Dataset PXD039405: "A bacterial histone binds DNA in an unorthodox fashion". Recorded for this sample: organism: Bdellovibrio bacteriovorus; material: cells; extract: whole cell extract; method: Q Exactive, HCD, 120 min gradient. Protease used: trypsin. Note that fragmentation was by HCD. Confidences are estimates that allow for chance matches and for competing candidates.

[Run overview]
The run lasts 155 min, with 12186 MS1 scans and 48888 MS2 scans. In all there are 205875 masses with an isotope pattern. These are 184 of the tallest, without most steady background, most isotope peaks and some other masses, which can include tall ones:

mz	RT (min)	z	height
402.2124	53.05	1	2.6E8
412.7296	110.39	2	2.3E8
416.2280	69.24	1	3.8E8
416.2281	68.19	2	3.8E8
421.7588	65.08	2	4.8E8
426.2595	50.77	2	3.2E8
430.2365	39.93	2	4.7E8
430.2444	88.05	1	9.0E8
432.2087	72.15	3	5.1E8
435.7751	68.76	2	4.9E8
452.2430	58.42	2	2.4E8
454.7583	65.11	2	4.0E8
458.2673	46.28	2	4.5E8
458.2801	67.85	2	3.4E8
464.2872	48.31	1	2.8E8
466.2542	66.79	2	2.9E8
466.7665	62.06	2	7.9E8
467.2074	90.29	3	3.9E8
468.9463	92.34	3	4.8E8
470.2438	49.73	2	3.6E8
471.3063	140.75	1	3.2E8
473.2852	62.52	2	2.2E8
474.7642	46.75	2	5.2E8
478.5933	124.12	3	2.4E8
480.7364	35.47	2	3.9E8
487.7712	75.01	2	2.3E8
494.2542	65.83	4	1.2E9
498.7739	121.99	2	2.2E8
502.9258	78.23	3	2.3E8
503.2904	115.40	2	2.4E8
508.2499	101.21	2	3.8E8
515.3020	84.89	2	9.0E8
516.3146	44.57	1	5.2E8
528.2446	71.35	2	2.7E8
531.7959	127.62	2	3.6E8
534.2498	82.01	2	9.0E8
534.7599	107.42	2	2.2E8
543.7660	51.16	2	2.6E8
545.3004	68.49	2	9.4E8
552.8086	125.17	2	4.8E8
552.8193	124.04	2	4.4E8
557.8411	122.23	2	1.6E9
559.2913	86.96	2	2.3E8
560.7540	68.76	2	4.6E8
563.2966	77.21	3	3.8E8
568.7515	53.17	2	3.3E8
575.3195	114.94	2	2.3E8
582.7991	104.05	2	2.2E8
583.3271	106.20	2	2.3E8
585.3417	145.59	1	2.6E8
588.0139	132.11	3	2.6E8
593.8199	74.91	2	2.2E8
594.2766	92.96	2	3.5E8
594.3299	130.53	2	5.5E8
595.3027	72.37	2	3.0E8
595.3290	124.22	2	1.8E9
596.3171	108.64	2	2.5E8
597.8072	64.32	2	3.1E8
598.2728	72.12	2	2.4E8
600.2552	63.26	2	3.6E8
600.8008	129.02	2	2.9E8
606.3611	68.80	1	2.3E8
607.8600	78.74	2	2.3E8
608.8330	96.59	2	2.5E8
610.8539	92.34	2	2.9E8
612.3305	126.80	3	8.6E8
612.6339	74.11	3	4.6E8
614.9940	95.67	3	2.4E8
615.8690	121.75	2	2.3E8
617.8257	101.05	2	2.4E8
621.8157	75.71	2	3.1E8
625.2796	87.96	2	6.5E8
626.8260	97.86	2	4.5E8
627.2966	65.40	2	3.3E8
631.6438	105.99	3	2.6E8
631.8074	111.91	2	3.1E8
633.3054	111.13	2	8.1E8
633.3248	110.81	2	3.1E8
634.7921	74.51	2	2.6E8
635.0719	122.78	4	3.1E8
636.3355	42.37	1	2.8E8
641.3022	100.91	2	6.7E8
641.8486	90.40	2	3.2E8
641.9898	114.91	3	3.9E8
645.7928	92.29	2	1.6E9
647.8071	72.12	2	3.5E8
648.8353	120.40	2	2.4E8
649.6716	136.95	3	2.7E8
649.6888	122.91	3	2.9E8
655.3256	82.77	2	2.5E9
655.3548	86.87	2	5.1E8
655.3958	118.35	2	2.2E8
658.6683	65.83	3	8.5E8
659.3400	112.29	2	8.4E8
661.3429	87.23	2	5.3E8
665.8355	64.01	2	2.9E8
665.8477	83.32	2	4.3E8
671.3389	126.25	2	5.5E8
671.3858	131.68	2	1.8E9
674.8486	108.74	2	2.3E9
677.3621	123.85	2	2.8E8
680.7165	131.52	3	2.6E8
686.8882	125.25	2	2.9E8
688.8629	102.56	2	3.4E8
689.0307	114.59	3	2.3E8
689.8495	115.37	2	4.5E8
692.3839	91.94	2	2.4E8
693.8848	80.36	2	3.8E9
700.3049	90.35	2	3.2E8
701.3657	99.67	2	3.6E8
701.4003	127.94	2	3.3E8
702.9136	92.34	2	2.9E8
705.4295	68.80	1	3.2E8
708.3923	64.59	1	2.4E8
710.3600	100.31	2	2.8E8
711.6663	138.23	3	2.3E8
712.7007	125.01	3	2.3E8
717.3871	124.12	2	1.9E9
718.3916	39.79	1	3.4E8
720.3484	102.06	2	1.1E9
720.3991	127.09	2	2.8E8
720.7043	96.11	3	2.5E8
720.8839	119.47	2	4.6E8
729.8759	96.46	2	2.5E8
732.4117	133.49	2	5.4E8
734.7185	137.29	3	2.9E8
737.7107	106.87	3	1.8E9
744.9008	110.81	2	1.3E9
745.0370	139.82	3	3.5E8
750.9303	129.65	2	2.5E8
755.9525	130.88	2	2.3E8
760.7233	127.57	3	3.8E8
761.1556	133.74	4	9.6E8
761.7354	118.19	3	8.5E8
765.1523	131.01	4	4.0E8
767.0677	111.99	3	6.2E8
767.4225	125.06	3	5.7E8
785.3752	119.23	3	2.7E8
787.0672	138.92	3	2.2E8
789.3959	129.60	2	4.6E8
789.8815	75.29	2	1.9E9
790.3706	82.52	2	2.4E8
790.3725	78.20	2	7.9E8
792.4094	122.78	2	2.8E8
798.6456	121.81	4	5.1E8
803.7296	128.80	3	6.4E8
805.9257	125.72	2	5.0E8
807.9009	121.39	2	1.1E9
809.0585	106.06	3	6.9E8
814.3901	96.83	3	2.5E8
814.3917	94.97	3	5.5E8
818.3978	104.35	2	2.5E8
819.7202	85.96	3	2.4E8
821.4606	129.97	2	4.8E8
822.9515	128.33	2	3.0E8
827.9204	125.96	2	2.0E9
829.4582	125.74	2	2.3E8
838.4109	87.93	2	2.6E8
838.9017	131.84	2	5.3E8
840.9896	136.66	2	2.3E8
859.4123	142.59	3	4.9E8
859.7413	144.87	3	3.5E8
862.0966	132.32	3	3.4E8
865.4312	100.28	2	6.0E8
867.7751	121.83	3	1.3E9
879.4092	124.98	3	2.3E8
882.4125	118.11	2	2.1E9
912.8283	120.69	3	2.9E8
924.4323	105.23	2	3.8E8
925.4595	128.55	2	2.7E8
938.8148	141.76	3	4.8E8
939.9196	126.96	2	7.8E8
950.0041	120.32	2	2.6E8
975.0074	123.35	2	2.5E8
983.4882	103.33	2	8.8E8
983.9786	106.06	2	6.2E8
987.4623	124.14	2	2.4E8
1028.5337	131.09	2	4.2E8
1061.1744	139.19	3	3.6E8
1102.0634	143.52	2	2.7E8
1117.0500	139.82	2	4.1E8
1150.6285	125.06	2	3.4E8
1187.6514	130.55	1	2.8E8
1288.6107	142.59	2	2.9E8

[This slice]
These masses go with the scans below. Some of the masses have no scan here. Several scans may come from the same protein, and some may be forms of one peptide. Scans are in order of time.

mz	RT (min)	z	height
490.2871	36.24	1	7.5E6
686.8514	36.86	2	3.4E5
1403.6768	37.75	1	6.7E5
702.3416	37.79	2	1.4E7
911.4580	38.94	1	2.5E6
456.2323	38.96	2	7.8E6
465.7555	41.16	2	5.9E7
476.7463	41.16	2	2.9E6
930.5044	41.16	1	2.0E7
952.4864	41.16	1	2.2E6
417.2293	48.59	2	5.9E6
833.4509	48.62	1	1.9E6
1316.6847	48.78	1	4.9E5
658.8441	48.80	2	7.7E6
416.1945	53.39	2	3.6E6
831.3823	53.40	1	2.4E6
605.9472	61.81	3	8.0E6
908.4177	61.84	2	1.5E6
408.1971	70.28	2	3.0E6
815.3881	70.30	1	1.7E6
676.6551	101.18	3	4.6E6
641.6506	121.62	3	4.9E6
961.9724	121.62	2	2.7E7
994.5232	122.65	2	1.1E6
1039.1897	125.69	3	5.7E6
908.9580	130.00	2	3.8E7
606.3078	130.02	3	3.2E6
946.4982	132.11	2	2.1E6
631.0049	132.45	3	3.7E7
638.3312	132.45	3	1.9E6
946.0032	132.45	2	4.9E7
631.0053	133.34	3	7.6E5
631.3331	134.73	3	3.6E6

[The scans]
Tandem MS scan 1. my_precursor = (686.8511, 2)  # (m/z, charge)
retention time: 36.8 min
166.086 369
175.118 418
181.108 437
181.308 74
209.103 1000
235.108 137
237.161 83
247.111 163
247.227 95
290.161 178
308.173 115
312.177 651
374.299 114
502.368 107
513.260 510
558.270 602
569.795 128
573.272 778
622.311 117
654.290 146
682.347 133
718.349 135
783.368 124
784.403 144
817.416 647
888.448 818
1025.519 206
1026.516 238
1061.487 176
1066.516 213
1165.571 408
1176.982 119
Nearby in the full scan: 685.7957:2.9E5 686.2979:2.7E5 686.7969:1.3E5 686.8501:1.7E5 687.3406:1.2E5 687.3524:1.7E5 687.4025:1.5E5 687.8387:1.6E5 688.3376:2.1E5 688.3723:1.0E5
Marked peaks: 175.118 y1, 718.349 y5, 817.416 y6, 888.448 y7, 1025.519 y8, 513.260 y8^2, 569.795 y9^2, 235.108 b2, 784.403 b7, 1066.516 b9-NH3, 308.173 int. HAV, 1026.516 y8 iso1
Putative IDs:
1) AYIHAVEK(cam)NDR (0.75)

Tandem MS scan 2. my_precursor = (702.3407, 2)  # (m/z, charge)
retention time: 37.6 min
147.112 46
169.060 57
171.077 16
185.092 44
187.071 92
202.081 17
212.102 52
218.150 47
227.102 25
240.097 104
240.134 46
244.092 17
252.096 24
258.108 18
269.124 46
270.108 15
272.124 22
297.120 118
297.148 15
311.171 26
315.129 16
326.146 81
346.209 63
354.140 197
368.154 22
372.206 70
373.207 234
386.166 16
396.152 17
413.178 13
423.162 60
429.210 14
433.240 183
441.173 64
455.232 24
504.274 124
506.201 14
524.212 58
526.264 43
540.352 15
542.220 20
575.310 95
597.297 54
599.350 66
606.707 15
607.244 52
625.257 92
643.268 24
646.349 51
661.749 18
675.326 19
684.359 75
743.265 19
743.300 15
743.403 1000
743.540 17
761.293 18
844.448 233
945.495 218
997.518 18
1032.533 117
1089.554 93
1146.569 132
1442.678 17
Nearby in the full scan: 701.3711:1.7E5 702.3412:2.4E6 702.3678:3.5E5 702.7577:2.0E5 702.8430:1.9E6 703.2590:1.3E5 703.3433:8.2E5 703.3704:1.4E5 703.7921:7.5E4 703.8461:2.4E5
Marked peaks: 147.112 y1, 218.150 y2, 346.209 y4, 433.240 y5, 504.274 y6, 575.310 y7, 646.349 y8, 743.403 y9, 372.206 y9^2, 844.448 y10, 945.495 y11, 1032.533 y12, 1089.554 y13, 1146.569 y14, 187.071 b2, 258.108 b3, 315.129 b4, 169.060 b2-H2O, 240.097 b3-H2O, 297.120 b4-H2O, 354.140 b5-H2O, 441.173 b6-H2O, 542.220 b7-H2O, 643.268 b8-H2O, 202.081 int. GGS, 240.134 int. PAA, 311.171 int. PAAA
Putative IDs:
1) EGAGGSTTPAAASGAAK (0.99)

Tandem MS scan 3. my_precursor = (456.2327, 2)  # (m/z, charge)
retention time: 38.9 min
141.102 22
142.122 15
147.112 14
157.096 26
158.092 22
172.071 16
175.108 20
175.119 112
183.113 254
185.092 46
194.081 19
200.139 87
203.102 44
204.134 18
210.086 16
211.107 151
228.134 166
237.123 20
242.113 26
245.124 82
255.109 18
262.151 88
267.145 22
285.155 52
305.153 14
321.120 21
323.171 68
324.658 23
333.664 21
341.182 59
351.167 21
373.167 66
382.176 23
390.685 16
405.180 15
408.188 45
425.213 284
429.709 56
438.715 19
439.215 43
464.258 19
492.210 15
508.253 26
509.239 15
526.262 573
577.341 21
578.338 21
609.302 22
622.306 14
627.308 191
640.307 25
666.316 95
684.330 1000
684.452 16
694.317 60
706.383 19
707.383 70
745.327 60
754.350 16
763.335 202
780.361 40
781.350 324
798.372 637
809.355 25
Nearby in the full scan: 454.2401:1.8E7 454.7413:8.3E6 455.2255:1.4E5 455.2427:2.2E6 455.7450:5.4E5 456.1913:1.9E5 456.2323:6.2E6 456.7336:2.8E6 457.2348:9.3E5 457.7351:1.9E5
Marked peaks: 175.119 y1, 262.151 y2, 425.213 y3, 526.262 y4, 627.308 y5, 684.330 y6, 798.372 y7, 228.134 b2, 285.155 b3, 158.092 y1-NH3, 245.124 y2-NH3, 408.188 y3-NH3, 508.253 y4-H2O, 509.239 y4-NH3, 609.302 y5-H2O, 305.153 y5-H2O^2, 666.316 y6-H2O, 333.664 y6-H2O^2, 780.361 y7-H2O, 781.350 y7-NH3, 390.685 y7-H2O^2, 211.107 b2-NH3, 267.145 b3-H2O, 200.139 a2, 172.071 int. NG, 175.108 int. TT-CO, 185.092 int. TT-H2O, 203.102 int. TT
Putative IDs:
1) LNGTTYSR (0.99)

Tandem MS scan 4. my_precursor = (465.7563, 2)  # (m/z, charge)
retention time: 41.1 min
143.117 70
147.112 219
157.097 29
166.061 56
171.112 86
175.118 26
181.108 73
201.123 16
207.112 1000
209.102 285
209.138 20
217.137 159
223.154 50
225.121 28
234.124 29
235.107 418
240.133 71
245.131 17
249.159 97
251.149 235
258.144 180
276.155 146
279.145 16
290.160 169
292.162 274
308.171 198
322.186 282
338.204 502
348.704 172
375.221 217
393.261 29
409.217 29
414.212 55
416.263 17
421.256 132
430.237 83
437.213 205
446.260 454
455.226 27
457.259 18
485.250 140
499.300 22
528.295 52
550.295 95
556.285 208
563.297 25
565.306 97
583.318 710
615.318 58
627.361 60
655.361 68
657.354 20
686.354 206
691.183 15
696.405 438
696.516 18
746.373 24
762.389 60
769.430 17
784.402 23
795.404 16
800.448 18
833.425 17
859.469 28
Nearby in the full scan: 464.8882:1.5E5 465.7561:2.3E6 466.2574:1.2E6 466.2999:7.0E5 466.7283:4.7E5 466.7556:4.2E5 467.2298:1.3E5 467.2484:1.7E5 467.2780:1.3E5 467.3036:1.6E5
Marked peaks: 147.112 y1, 276.155 y2, 375.221 y3, 446.260 y4, 583.318 y5, 292.162 y5^2, 696.405 y6, 348.704 y6^2, 859.469 y7, 430.237 y7^2, 235.107 b2, 485.250 b4, 556.285 b5, 655.361 b6, 784.402 b7, 258.144 y2-H2O, 565.306 y5-H2O, 234.124 b4-H2O^2, 207.112 a2, 528.295 a5, 627.361 a6, 181.108 int. HA-CO, 209.102 int. HA, 223.154 int. IH-CO, 251.149 int. IH, 308.171 int. HAV, 322.186 int. IHA, 414.212 int. YIH, 421.256 int. IHAV, 437.213 int. HAVE
Putative IDs:
1) AYIHAVEK (0.99)
Looks chimeric with: VAAQM(ox)GLAR/2 at m/z 466.75, with 171.112 b2, 175.118 y1, 416.263 y4, 563.297 y5, 762.389 y7, 833.425 y8

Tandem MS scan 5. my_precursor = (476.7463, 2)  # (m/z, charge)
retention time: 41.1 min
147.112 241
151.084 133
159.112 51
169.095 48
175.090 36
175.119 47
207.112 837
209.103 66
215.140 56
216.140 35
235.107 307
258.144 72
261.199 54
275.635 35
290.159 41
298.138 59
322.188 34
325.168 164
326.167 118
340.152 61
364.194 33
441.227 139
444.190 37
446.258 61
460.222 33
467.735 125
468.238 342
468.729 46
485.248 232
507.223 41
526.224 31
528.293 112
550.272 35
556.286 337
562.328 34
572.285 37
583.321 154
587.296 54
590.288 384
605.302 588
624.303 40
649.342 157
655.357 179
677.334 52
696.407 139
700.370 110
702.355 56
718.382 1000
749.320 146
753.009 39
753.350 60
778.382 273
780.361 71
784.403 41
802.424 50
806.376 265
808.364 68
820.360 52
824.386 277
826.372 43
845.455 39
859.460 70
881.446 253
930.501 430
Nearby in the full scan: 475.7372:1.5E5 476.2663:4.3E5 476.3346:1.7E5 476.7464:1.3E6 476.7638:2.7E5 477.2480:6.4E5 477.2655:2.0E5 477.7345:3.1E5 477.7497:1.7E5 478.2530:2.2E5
Relative to scan 4, the neutral mass is about 21.98 Da heavier. The peaks in common include that scan's b2, b4, b5, b6 and y1. Shifted by that mass: scan 4's b7 to 806.376, y2 to 298.138, y4 to 468.238, y5 to 605.302, y6 to 718.382.
Marked peaks: 147.112 y1, 298.138 y2, 468.238 y4, 605.302 y5, 718.382 y6, 881.446 y7, 441.227 y7^2, 235.107 b2, 485.248 b4, 556.286 b5, 655.357 b6, 806.376 b7, 587.296 y5-H2O, 700.370 y6-H2O, 207.112 a2, 528.293 a5, 778.382 a7, 467.735 precursor-H2O^2, 209.103 int. HA, 322.188 int. IHA
Putative IDs:
1) AYIHAVEK + a sodium ion in place of a proton (+21.982 Da) (site open) (0.90)

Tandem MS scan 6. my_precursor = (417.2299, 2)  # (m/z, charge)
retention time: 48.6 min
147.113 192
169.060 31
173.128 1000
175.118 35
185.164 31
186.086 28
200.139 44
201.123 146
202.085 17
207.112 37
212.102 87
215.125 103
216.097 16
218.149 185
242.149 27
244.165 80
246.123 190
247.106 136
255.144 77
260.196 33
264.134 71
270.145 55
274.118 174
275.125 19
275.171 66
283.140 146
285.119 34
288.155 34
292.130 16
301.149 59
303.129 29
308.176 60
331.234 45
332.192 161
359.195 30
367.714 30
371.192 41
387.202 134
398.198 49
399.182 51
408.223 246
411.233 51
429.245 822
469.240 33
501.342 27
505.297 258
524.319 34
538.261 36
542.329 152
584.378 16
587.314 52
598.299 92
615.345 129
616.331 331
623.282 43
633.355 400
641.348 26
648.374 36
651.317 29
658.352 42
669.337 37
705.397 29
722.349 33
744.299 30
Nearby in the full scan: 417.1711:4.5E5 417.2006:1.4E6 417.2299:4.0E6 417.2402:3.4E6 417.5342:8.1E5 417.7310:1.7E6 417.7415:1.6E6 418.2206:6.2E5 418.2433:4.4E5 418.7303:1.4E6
Marked peaks: 147.113 y1, 218.149 y2, 275.171 y3, 332.192 y4, 429.245 y5, 215.125 y5^2, 542.329 y6, 705.397 y7, 292.130 b2, 200.139 y2-H2O, 201.123 y2-NH3, 274.118 b2-H2O, 387.202 b3-H2O, 598.299 b6-H2O, 669.337 b7-H2O, 264.134 a2, 408.223 precursor-H2O^2, 186.086 int. GGA, 212.102 int. PGG, 283.140 int. PGGA
Putative IDs:
1) QYLPGGAK (0.99)

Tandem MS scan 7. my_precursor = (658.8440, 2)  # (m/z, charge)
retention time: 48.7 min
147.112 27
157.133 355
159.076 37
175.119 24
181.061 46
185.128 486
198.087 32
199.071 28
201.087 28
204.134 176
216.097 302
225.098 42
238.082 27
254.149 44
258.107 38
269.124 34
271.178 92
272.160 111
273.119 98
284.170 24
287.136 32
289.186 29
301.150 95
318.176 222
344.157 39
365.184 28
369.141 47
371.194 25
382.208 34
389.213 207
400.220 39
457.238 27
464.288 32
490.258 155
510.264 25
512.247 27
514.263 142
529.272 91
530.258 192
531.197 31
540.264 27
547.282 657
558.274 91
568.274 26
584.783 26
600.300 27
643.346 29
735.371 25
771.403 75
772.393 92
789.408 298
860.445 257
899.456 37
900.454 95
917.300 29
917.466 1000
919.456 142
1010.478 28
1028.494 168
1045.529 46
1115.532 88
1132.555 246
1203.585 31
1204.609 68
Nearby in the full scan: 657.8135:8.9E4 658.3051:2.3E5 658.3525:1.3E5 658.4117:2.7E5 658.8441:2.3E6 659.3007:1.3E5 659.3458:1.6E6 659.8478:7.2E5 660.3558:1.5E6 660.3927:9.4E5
Marked peaks: 147.112 y1, 204.134 y2, 318.176 y3, 389.213 y4, 490.258 y5, 547.282 y6, 789.408 y8, 860.445 y9, 917.466 y10, 1045.529 y11, 1132.555 y12, 1203.585 y13, 185.128 b2, 272.160 b3, 400.220 b4, 457.238 b5, 301.150 y3-NH3, 529.272 y6-H2O, 530.258 y6-NH3, 643.346 y7-NH3, 771.403 y8-H2O, 899.456 y10-H2O, 1028.494 y11-NH3, 514.263 y11-H2O^2, 1115.532 y12-NH3, 558.274 y12-NH3^2, 254.149 b3-H2O, 382.208 b4-H2O, 510.264 b6-H2O, 157.133 a2, 159.076 int. AS, 198.087 int. SQ-H2O, 201.087 int. AE, 216.097 int. SQ, 258.107 int. GAE, 269.124 int. ASQ-H2O, 273.119 int. SQG, 287.136 int. ASQ, 344.157 int. ASQG, 371.194 int. GAEL
Putative IDs:
1) LASQGAELGTANGK (0.99)

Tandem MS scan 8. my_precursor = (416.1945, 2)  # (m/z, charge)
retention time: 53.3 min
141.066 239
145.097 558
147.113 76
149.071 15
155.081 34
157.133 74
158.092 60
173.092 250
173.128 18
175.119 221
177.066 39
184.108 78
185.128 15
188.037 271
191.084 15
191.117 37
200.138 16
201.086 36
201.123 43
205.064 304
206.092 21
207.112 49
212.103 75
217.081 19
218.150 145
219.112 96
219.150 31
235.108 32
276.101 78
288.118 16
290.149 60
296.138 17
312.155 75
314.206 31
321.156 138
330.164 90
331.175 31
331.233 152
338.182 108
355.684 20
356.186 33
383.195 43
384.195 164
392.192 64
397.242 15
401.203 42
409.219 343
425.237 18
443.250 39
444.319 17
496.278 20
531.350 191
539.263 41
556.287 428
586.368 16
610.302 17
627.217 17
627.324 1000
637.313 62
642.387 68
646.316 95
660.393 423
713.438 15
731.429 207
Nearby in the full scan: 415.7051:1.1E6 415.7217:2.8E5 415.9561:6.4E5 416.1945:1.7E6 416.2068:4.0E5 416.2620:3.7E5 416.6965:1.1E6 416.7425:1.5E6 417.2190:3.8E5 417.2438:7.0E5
Marked peaks: 175.119 y1, 338.182 y2, 409.219 y3, 556.287 y4, 627.324 y5, 205.064 b2, 276.101 b3, 158.092 y1-NH3, 321.156 y2-NH3, 392.192 y3-NH3, 539.263 y4-NH3, 610.302 y5-NH3, 141.066 b2-CH4SO, 212.103 b3-CH4SO, 384.195 precursor-CH4SO^2, 290.149 int. AFA
Putative IDs:
1) GM(ox)AFAYR (0.99)

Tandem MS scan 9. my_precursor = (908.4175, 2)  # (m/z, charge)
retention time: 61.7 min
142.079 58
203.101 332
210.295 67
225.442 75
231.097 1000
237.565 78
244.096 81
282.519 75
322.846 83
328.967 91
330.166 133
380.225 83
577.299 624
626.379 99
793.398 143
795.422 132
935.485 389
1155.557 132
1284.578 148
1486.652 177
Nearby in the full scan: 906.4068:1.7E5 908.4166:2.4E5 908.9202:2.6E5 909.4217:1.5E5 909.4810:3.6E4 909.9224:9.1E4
Marked peaks: 577.299 y5, 935.485 y8, 1155.557 y10, 1486.652 y13, 231.097 b2, 330.166 b3, 203.101 a2
Putative IDs:
1) TEVSDEGYTEKPGEFK (0.90)

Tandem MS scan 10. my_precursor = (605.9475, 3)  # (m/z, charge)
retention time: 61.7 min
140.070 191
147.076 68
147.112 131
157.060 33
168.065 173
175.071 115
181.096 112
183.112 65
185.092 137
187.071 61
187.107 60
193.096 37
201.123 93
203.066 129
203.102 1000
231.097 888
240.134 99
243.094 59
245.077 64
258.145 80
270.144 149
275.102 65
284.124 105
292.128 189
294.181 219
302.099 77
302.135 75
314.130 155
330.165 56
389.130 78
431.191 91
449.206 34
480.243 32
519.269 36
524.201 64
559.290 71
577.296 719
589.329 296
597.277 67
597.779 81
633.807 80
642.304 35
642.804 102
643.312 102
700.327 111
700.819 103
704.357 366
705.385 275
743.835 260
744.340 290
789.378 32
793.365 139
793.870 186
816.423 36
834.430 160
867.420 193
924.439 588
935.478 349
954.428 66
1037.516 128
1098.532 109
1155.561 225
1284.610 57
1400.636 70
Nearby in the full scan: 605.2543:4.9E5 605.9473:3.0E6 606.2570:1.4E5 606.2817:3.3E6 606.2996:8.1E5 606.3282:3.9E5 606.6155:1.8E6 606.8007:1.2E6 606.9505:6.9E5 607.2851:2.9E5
The same neutral mass as scan 9, in a different charge state and at about the same time. Shared peaks include scan 9's b2, b3, y5, y8 and y10.
Marked peaks: 147.112 y1, 294.181 y2, 480.243 y4, 577.296 y5, 705.385 y6, 834.430 y7, 935.478 y8, 1098.532 y9, 1155.561 y10, 1284.610 y11, 642.804 y11^2, 700.327 y12^2, 743.835 y13^2, 793.365 y14^2, 231.097 b2, 330.165 b3, 559.290 y5-H2O, 816.423 y7-H2O, 633.807 y11-H2O^2, 203.102 a2, 175.071 int. SD-CO, 187.071 int. EG, 187.107 int. VS, 203.066 int. SD, 240.134 int. EK-H2O, 245.077 int. DE, 258.145 int. EK, 284.124 int. PGE, 302.099 int. DEG, 302.135 int. VSD, 389.130 int. SDEG, 431.191 int. PGEF, 744.340 y13^2 iso1, 793.870 y14^2 iso1
Putative IDs:
1) TEVSDEGYTEKPGEFK (0.99)

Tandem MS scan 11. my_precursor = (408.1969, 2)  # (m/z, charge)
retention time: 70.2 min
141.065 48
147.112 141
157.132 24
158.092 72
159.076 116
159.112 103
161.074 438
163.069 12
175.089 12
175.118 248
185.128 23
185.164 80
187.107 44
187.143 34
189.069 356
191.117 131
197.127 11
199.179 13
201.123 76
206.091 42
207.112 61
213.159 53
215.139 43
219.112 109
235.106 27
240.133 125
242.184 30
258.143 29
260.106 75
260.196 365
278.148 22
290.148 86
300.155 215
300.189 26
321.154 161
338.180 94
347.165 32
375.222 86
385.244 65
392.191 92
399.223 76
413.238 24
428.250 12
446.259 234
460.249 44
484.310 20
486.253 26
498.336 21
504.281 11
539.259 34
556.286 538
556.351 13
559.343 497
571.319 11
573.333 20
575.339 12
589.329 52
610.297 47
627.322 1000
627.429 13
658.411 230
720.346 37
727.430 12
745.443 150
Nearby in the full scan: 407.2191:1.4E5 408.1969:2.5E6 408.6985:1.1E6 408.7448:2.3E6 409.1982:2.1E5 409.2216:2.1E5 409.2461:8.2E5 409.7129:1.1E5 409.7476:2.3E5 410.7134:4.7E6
Relative to scan 8, this peptide measures about 16.00 Da lighter. Shared peaks include scan 8's y1, y2, y4 and y5. Moved by the same mass: that scan's b2 to 189.069, b3 to 260.106.
Marked peaks: 175.118 y1, 338.180 y2, 556.286 y4, 627.322 y5, 189.069 b2, 260.106 b3, 158.092 y1-NH3, 321.154 y2-NH3, 392.191 y3-NH3, 539.259 y4-NH3, 610.297 y5-NH3, 161.074 a2, 191.117 int. AF-CO, 207.112 int. AY-CO, 219.112 int. AF, 235.106 int. AY, 290.148 int. AFA
Putative IDs:
1) GMAFAYR (0.90)

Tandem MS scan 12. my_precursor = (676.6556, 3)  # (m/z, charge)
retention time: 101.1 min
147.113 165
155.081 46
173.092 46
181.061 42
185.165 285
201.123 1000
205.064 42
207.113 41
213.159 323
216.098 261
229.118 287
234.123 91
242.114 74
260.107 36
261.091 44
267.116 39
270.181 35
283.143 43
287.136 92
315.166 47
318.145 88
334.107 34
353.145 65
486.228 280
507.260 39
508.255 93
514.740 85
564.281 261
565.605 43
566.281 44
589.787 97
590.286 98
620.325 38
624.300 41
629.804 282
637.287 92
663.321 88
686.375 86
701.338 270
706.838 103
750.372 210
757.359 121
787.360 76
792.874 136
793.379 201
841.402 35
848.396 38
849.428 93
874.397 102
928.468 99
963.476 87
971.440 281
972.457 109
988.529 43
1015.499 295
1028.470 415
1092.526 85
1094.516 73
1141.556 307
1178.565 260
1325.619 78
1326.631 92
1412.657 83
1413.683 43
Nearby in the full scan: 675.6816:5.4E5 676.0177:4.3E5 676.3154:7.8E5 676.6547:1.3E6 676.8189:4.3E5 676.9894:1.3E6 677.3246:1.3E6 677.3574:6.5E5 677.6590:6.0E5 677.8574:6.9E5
Marked peaks: 147.113 y1, 507.260 y4, 564.281 y5, 701.338 y6, 928.468 y8, 1015.499 y9, 508.255 y9^2, 1178.565 y10, 589.787 y10^2, 1325.619 y11, 663.321 y11^2, 1412.657 y12, 706.838 y12^2, 757.359 y13^2, 792.874 y14^2, 229.118 b2, 848.396 y15-NH3^2, 201.123 a2, 155.081 int. AT-H2O, 173.092 int. AT, 216.098 int. SQ, 260.107 int. C(cam)V, 287.136 int. SQA, 315.166 int. SNL, 590.286 y10^2 iso1, 793.379 y14^2 iso1, 1326.631 y11 iso1
Putative IDs:
1) DLSQATSFYSNLHGTC(cam)VK (0.99)
Looks chimeric with: VLLGPSYNFESK/2 at m/z 677.36, with 213.159 b2, 624.300 y5, 787.360 y6, 874.397 y7, 1028.470 y9, 1141.556 y10

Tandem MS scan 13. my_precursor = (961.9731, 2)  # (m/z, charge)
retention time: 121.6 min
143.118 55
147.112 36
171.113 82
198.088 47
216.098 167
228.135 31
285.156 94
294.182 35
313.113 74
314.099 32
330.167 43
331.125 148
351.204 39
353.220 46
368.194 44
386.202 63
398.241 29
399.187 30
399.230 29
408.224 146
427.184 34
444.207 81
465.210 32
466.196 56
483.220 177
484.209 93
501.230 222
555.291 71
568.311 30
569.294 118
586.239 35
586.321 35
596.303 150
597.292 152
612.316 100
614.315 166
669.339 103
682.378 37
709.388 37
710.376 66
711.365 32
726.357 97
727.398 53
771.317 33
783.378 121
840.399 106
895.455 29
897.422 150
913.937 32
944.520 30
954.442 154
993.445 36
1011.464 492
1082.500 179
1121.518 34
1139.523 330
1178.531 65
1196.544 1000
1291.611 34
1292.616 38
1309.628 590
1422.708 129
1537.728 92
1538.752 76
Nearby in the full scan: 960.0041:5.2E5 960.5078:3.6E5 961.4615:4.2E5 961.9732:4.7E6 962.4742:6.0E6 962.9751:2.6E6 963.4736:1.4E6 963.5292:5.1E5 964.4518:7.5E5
Marked peaks: 147.112 y1, 294.182 y2, 351.204 y3, 408.224 y4, 555.291 y5, 612.316 y6, 669.339 y7, 726.357 y8, 783.378 y9, 840.399 y10, 897.422 y11, 954.442 y12, 1011.464 y13, 1082.500 y14, 1139.523 y15, 1196.544 y16, 1309.628 y17, 1422.708 y18, 1537.728 y19, 171.113 b2, 285.156 b3, 386.202 b4, 501.230 b5, 614.315 b6, 727.398 b7, 368.194 b4-H2O, 483.220 b5-H2O, 484.209 b5-NH3, 596.303 b6-H2O, 597.292 b6-NH3, 709.388 b7-H2O, 710.376 b7-NH3, 895.455 b10-NH3, 143.118 a2, 586.321 a6, 198.088 int. NT-H2O, 216.098 int. NT, 228.135 int. LN, 313.113 int. NTD-H2O, 330.167 int. TDI, 331.125 int. NTD, 444.207 int. LNTD
Putative IDs:
1) GLNTDILGGAGGGGGGGGFGGFK (0.99)

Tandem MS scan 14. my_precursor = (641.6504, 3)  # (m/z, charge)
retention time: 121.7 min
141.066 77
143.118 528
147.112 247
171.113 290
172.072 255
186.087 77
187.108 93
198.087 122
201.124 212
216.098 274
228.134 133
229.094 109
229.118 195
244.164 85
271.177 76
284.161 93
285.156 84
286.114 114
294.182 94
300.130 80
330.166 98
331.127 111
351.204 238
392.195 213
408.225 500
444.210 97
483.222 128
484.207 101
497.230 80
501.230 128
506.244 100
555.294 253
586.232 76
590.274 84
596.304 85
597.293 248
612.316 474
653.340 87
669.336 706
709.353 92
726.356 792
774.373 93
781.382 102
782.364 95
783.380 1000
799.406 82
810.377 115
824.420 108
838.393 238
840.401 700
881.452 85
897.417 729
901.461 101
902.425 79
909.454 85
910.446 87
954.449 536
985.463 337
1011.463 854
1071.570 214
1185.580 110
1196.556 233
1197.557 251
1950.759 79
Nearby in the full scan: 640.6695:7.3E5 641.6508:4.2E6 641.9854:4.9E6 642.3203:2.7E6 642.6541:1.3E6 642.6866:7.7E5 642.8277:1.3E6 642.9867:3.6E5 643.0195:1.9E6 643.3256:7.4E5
Same neutral mass as scan 13, in a different charge state and at about the same time. Shared peaks include scan 13's y7, y8, y9, y10, y11, y12, y13 and y16.
Marked peaks: 147.112 y1, 294.182 y2, 351.204 y3, 408.225 y4, 555.294 y5, 612.316 y6, 669.336 y7, 726.356 y8, 783.380 y9, 392.195 y9^2, 840.401 y10, 897.417 y11, 954.449 y12, 1011.463 y13, 506.244 y13^2, 1196.556 y16, 171.113 b2, 285.156 b3, 501.230 b5, 590.274 y16-NH3^2, 483.222 b5-H2O, 484.207 b5-NH3, 596.304 b6-H2O, 597.293 b6-NH3, 824.420 b9-NH3, 143.118 a2, 172.072 int. GGG, 186.087 int. GGA, 198.087 int. NT-H2O, 201.124 int. DI-CO, 216.098 int. NT, 228.134 int. LN, 229.094 int. GGGG, 229.118 int. DI, 330.166 int. TDI, 331.127 int. NTD, 444.210 int. LNTD, 1197.557 y16 iso1
Putative IDs:
1) GLNTDILGGAGGGGGGGGFGGFK (0.99)

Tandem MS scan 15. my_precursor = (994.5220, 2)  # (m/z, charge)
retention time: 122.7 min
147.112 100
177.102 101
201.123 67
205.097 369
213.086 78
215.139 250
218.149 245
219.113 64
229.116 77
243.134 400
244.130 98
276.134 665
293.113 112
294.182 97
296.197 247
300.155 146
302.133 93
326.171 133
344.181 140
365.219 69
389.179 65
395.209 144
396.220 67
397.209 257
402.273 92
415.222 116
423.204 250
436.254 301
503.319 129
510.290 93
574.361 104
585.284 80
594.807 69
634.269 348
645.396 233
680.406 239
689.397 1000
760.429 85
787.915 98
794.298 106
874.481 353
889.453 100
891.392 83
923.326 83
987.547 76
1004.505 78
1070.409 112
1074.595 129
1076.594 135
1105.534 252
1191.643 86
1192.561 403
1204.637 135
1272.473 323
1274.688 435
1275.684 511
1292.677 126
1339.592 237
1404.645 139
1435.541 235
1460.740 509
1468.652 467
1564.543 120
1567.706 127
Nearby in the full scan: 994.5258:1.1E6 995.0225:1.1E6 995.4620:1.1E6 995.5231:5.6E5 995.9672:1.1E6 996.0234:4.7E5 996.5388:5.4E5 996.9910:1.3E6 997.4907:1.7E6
Marked peaks: 147.112 y1, 294.182 y2, 365.219 y3, 436.254 y4, 689.397 y7, 760.429 y8, 874.481 y10, 987.547 y11, 1074.595 y12, 1274.688 y14, 1460.740 y16, 243.134 b2, 344.181 b3, 415.222 b4, 326.171 b3-H2O, 397.209 b4-H2O, 510.290 b5-H2O, 215.139 a2, 300.155 int. ALN(deam), 302.133 int. ETA, 1275.684 y14 iso1
Putative IDs:
1) LETALN(deam)AAESLGGAPGVAAFK (0.90)

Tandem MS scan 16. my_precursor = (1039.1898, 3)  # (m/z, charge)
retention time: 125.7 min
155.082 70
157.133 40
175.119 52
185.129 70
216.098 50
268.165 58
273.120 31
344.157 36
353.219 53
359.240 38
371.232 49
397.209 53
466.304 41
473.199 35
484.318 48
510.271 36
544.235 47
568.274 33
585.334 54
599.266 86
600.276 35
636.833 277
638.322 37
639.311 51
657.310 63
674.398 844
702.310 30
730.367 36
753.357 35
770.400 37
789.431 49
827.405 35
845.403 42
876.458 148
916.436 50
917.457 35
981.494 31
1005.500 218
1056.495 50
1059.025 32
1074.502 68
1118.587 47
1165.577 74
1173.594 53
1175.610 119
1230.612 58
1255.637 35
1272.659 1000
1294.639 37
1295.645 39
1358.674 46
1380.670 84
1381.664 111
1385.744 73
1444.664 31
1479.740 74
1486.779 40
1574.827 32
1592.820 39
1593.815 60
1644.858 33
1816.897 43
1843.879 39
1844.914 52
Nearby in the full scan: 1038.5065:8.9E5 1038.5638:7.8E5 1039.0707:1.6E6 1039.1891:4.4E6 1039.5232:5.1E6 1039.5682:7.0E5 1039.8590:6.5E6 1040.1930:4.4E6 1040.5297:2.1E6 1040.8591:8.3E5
Marked peaks: 175.119 y1, 359.240 y3, 674.398 y6, 789.431 y7, 876.458 y8, 1005.500 y9, 1118.587 y10, 1175.610 y11, 1272.659 y12, 636.833 y12^2, 1385.744 y13, 1486.779 y14, 1644.858 y16, 1816.897 y18, 1059.025 y21^2, 1173.594 y24^2, 1294.639 y26^2, 1358.674 y28^2, 185.129 b2, 657.310 b7, 770.400 b8, 1843.879 b20, 1255.637 y12-NH3, 510.271 b6-H2O, 639.311 b7-H2O, 981.494 b11-H2O, 157.133 a2, 155.082 int. PG, 216.098 int. SQ, 268.165 int. LPG, 273.120 int. SQG, 344.157 int. ASQG, 397.209 int. PGIE, 599.266 int. PGIESD
Putative IDs:
1) LASQGAELGTAN(deam)GKGDASTLPGIESDPFAALR (0.95)

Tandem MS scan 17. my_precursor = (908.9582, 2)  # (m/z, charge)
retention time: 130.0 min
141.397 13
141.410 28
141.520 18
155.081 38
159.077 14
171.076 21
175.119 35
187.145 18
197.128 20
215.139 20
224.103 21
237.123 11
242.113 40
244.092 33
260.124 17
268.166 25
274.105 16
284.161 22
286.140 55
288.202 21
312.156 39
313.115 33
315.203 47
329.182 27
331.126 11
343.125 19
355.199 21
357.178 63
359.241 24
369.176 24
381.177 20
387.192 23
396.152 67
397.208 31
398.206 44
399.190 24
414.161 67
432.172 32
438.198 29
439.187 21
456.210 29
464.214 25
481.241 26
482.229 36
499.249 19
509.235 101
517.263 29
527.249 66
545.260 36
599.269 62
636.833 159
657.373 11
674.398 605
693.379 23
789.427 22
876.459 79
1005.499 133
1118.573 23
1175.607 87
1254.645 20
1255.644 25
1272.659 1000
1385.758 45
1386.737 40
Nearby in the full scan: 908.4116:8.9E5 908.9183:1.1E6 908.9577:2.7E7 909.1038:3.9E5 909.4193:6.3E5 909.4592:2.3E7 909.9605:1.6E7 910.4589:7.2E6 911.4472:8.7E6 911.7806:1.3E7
Compared with scan 16, this peptide measures about 1298.65 Da lighter. The peaks in common include scan 16's y7, y8, y9, y10, y11, y12, y12^2 and y13.
Marked peaks: 175.119 y1, 288.202 y2, 359.241 y3, 674.398 y6, 789.427 y7, 876.459 y8, 1005.499 y9, 1118.573 y10, 1175.607 y11, 1272.659 y12, 636.833 y12^2, 1385.758 y13, 693.379 y13^2, 244.092 b3, 331.126 b4, 432.172 b5, 545.260 b6, 657.373 y6-NH3, 1254.645 y12-H2O, 1255.644 y12-NH3, 313.115 b4-H2O, 414.161 b5-H2O, 527.249 b6-H2O, 517.263 a6, 155.081 int. PG, 159.077 int. AS, 187.145 int. TL-CO, 197.128 int. TL-H2O, 215.139 int. TL, 242.113 int. AST-H2O, 260.124 int. AST, 268.166 int. LPG, 274.105 int. DAS, 397.208 int. PGIE, 599.269 int. PGIESD
Putative IDs:
1) GDASTLPGIESDPFAALR (0.99)

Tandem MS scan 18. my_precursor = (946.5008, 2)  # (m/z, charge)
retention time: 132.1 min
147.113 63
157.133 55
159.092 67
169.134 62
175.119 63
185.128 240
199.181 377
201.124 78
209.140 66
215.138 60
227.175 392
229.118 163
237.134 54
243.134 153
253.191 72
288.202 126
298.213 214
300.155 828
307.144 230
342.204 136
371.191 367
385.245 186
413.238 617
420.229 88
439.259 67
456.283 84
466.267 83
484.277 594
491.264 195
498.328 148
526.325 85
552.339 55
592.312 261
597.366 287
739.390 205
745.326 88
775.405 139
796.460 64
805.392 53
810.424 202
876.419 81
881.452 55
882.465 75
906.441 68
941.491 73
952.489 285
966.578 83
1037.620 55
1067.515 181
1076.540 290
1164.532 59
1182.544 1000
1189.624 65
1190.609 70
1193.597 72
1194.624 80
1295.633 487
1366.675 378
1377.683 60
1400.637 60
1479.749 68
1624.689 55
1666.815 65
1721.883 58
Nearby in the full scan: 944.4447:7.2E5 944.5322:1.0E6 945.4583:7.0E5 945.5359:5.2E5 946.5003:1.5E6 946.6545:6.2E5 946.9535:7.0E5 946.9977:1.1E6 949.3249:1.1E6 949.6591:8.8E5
Marked peaks: 147.113 y1, 307.144 y2, 420.229 y3, 491.264 y4, 592.312 y5, 739.390 y6, 810.424 y7, 881.452 y8, 952.489 y9, 1067.515 y10, 1182.544 y11, 1295.633 y12, 1366.675 y13, 1479.749 y14, 227.175 b2, 298.213 b3, 413.238 b4, 526.325 b5, 597.366 b6, 1164.532 y11-H2O, 199.181 a2, 385.245 a4, 498.328 a5, 157.133 int. LA-CO, 185.128 int. LA, 201.124 int. DL-CO, 229.118 int. DL, 300.155 int. LAD, 371.191 int. ADLA
Putative IDs:
1) ILADLAIN(deam)DAAAFTALC(cam)K (0.90)

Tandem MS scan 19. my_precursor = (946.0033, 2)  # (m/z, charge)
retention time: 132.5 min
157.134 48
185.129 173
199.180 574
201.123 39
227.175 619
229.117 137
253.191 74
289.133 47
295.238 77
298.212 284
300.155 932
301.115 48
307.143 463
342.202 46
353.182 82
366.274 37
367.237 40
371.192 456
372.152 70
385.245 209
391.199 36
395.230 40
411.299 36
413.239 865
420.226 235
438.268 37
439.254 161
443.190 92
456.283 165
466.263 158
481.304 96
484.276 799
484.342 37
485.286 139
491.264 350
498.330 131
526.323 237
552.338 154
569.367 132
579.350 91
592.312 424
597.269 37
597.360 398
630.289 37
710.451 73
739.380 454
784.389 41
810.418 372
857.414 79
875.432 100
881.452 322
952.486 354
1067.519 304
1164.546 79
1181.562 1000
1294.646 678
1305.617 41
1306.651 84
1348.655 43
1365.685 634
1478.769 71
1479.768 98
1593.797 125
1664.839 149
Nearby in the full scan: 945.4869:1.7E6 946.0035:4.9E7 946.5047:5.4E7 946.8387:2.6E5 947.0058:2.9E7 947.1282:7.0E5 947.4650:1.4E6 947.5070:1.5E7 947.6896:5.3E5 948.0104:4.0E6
Compared with scan 18, the neutral mass is about 1.00 Da lighter. The peaks in common include scan 18's y3, y4, y5, y6, y7, y8, y9 and y10. Moved by the same mass: that scan's y11 to 1181.562, y12 to 1294.646, y13 to 1365.685, y14 to 1478.769.
Marked peaks: 307.143 y2, 420.226 y3, 491.264 y4, 592.312 y5, 739.380 y6, 810.418 y7, 881.452 y8, 952.486 y9, 1067.519 y10, 1181.562 y11, 1294.646 y12, 1365.685 y13, 1478.769 y14, 1593.797 y15, 1664.839 y16, 227.175 b2, 298.212 b3, 413.239 b4, 526.323 b5, 597.360 b6, 710.451 b7, 289.133 y2-H2O, 1348.655 y13-NH3, 395.230 b4-H2O, 579.350 b6-H2O, 199.180 a2, 385.245 a4, 498.330 a5, 569.367 a6, 157.134 int. LA-CO, 185.129 int. LA, 201.123 int. DL-CO, 229.117 int. DL, 300.155 int. LAD, 301.115 int. NDA, 371.192 int. ADLA, 372.152 int. NDAA, 391.199 int. AAFT, 1479.768 y14 iso1
Putative IDs:
1) ILADLAINDAAAFTALC(cam)K (0.99)

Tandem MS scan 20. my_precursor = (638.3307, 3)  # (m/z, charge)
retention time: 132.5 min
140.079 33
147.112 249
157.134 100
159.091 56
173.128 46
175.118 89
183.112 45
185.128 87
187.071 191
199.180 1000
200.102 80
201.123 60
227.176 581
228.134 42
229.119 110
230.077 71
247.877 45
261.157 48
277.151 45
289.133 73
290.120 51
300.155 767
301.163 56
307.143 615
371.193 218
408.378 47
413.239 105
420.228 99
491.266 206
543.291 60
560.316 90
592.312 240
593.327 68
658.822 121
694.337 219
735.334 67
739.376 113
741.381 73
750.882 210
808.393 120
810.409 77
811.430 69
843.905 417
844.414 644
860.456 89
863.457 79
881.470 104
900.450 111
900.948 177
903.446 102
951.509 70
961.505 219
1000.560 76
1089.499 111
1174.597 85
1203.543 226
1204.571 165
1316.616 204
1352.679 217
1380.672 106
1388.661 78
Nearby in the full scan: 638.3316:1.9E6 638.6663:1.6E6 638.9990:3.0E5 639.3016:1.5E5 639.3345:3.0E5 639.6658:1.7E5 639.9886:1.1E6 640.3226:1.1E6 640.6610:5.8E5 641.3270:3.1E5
Relative to scan 19, the neutral mass is about 21.98 Da heavier. Recurring here: scan 19's b4, y2, y3, y4, y5, y6, y7 and y8. Moved by the same mass: scan 19's y10 to 1089.499, y11 to 1203.543, y12 to 1316.616.
Marked peaks: 147.112 y1, 307.143 y2, 420.228 y3, 491.266 y4, 592.312 y5, 739.376 y6, 810.409 y7, 881.470 y8, 1089.499 y10, 1203.543 y11, 1316.616 y12, 658.822 y12^2, 694.337 y13^2, 750.882 y14^2, 808.393 y15^2, 843.905 y16^2, 900.450 y17^2, 227.176 b2, 413.239 b4, 961.505 b9, 1174.597 b12, 289.133 y2-H2O, 290.120 y2-NH3, 863.457 y8-H2O, 199.180 a2, 157.134 int. LA-CO, 185.128 int. LA, 187.071 int. AD, 201.123 int. DL-CO, 228.134 int. IN, 229.119 int. DL, 300.155 int. LAD, 371.193 int. ADLA, 844.414 y16^2 iso1, 900.948 y17^2 iso1
Putative IDs:
1) ILADLAINDAAAFTALC(cam)K with a sodium ion in place of a proton (+21.982 Da) (unlocalised) (0.90)

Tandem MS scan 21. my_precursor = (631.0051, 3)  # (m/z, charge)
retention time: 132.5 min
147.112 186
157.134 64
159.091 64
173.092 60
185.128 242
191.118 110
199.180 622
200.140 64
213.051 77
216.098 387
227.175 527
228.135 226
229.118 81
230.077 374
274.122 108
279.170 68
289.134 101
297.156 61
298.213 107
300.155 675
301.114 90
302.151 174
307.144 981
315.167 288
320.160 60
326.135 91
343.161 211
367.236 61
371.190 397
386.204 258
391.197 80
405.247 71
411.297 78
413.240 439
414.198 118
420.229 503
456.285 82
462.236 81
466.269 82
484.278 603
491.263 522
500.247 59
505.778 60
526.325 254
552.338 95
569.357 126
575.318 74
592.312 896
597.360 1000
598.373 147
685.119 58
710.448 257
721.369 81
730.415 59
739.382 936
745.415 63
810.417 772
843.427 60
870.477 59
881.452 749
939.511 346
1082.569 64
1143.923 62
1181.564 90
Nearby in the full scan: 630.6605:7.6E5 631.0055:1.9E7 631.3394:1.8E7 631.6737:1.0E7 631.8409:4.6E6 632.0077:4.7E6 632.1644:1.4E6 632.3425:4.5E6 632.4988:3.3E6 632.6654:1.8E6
Same neutral mass as scan 19, in a different charge state and at about the same time. The peaks in common include that scan's y2, y3, y4, y5, y6, y7, y8 and y11.
Marked peaks: 147.112 y1, 307.144 y2, 420.229 y3, 491.263 y4, 592.312 y5, 739.382 y6, 810.417 y7, 881.452 y8, 1181.564 y11, 227.175 b2, 298.213 b3, 413.240 b4, 526.325 b5, 597.360 b6, 710.448 b7, 939.511 b9, 289.134 y2-H2O, 721.369 y6-H2O, 199.180 a2, 157.134 int. LA-CO, 173.092 int. TA, 185.128 int. LA, 200.140 int. IN-CO, 228.135 int. IN, 229.118 int. DL, 230.077 int. ND, 274.122 int. LC(cam), 300.155 int. LAD, 301.114 int. NDA, 302.151 int. AFT-H2O, 320.160 int. AFT, 343.161 int. IND, 371.190 int. ADLA, 391.197 int. AAFT, 414.198 int. AIND
Putative IDs:
1) ILADLAINDAAAFTALC(cam)K (0.99)

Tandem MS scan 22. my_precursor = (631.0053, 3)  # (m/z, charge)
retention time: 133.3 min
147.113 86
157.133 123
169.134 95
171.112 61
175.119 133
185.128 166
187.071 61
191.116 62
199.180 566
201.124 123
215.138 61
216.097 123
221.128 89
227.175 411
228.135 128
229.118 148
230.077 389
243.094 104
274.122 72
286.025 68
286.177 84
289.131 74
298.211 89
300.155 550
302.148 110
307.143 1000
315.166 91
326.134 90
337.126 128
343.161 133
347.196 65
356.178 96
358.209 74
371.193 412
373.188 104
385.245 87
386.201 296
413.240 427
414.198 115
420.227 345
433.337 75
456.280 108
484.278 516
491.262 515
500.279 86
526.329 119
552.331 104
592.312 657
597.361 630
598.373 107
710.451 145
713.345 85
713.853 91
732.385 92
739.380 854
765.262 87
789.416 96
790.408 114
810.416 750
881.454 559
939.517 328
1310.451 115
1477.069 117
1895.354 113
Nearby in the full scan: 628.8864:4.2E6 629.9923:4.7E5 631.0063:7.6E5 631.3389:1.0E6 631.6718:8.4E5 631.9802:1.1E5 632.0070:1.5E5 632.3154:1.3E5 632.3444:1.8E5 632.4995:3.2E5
Same precursor as scan 21. Shared peaks include that scan's y1, y2, y3, y4, y5, y6, y7 and y8.
Marked peaks: 147.113 y1, 307.143 y2, 420.227 y3, 491.262 y4, 592.312 y5, 739.380 y6, 810.416 y7, 881.454 y8, 227.175 b2, 298.211 b3, 413.240 b4, 526.329 b5, 597.361 b6, 710.451 b7, 939.517 b9, 289.131 y2-H2O, 199.180 a2, 385.245 a4, 157.133 int. LA-CO, 185.128 int. LA, 187.071 int. AD, 201.124 int. DL-CO, 228.135 int. IN, 229.118 int. DL, 230.077 int. ND, 274.122 int. LC(cam), 286.177 int. TAL, 300.155 int. LAD, 343.161 int. IND, 371.193 int. ADLA, 414.198 int. AIND
Putative IDs:
1) ILADLAINDAAAFTALC(cam)K (0.99)

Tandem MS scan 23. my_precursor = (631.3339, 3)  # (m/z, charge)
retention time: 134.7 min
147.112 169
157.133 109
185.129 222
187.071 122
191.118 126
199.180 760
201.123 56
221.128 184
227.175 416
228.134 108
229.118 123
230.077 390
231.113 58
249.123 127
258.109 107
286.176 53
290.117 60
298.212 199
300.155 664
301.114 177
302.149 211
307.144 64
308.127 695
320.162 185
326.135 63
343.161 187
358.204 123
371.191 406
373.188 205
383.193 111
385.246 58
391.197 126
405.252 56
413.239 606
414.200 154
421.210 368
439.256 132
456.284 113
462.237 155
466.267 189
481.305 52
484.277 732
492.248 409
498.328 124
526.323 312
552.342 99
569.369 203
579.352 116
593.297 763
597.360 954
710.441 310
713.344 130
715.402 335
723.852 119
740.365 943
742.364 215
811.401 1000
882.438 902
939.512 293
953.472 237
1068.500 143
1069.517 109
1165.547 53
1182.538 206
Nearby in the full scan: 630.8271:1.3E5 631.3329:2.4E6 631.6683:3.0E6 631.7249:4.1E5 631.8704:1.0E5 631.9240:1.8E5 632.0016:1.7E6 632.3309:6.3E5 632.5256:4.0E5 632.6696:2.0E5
Marked peaks: none made
Putative IDs: unidentified

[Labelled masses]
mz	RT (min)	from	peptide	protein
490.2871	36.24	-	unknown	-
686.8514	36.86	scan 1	AYIHAVEK(cam)NDR (uncertain)	rplT, if the peptide is right
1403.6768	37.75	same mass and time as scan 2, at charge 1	EGAGGSTTPAAASGAAK	Uncharacterized protein (Q6MRD8)
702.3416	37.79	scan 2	EGAGGSTTPAAASGAAK	Uncharacterized protein (Q6MRD8)
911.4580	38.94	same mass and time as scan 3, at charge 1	LNGTTYSR	rplT
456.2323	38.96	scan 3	LNGTTYSR	rplT
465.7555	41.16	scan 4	AYIHAVEK	rplT
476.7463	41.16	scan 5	AYIHAVEK + a sodium ion in place of a proton (+21.982 Da) (site open)	rplT
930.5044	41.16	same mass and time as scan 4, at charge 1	AYIHAVEK	rplT
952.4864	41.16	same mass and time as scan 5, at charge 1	AYIHAVEK + a sodium ion in place of a proton (+21.982 Da) (site open)	rplT
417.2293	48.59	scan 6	QYLPGGAK	Uncharacterized protein (Q6MRD8)
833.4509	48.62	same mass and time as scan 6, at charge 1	QYLPGGAK	Uncharacterized protein (Q6MRD8)
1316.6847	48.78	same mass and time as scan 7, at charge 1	LASQGAELGTANGK	Uncharacterized protein (Q6MRD8)
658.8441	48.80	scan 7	LASQGAELGTANGK	Uncharacterized protein (Q6MRD8)
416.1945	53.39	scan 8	GM(ox)AFAYR	rplT
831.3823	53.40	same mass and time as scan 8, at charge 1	GM(ox)AFAYR	rplT
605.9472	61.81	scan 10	TEVSDEGYTEKPGEFK	Uncharacterized protein (Q6MRD8)
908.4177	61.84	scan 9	TEVSDEGYTEKPGEFK	Uncharacterized protein (Q6MRD8)
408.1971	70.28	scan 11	GMAFAYR	rplT
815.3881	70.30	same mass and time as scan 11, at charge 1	GMAFAYR	rplT
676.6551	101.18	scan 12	DLSQATSFYSNLHGTC(cam)VK	Uncharacterized protein (Q6MRD8)
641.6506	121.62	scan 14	GLNTDILGGAGGGGGGGGFGGFK	Uncharacterized protein (Q6MRD8)
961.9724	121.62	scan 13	GLNTDILGGAGGGGGGGGFGGFK	Uncharacterized protein (Q6MRD8)
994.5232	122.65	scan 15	LETALN(deam)AAESLGGAPGVAAFK	Uncharacterized protein (Q6MRD8)
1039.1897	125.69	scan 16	LASQGAELGTAN(deam)GKGDASTLPGIESDPFAALR	Uncharacterized protein (Q6MRD8)
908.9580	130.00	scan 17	GDASTLPGIESDPFAALR	Uncharacterized protein (Q6MRD8)
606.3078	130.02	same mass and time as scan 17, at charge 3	GDASTLPGIESDPFAALR	Uncharacterized protein (Q6MRD8)
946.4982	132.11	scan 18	ILADLAIN(deam)DAAAFTALC(cam)K	rplT
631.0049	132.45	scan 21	ILADLAINDAAAFTALC(cam)K	rplT
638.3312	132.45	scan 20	ILADLAINDAAAFTALC(cam)K, carrying a sodium ion in place of a proton (+21.982 Da) at an undetermined site	rplT
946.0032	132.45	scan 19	ILADLAINDAAAFTALC(cam)K	rplT
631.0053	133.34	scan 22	ILADLAINDAAAFTALC(cam)K	rplT
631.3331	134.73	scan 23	unknown	-

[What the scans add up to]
- Scans 2, 6, 7, 9, 10, 12, 13, 14, 15, 16 and 17: 9 peptides of Uncharacterized protein (Bd0149, Q6MRD8). These scans cover residues 25-41, 45-60, 66-104, 330-361, 407-429 and 437-444 of its 486 residues.
- Scans 3, 4, 5, 8, 11, 18, 19, 20, 21 and 22: 4 peptides of Large ribosomal subunit protein bL20 (rplT, Q6MMK3). These scans cover residues 31-38, 42-48, 71-78 and 94-111 of its 115 residues. Scan 1 may belong here too.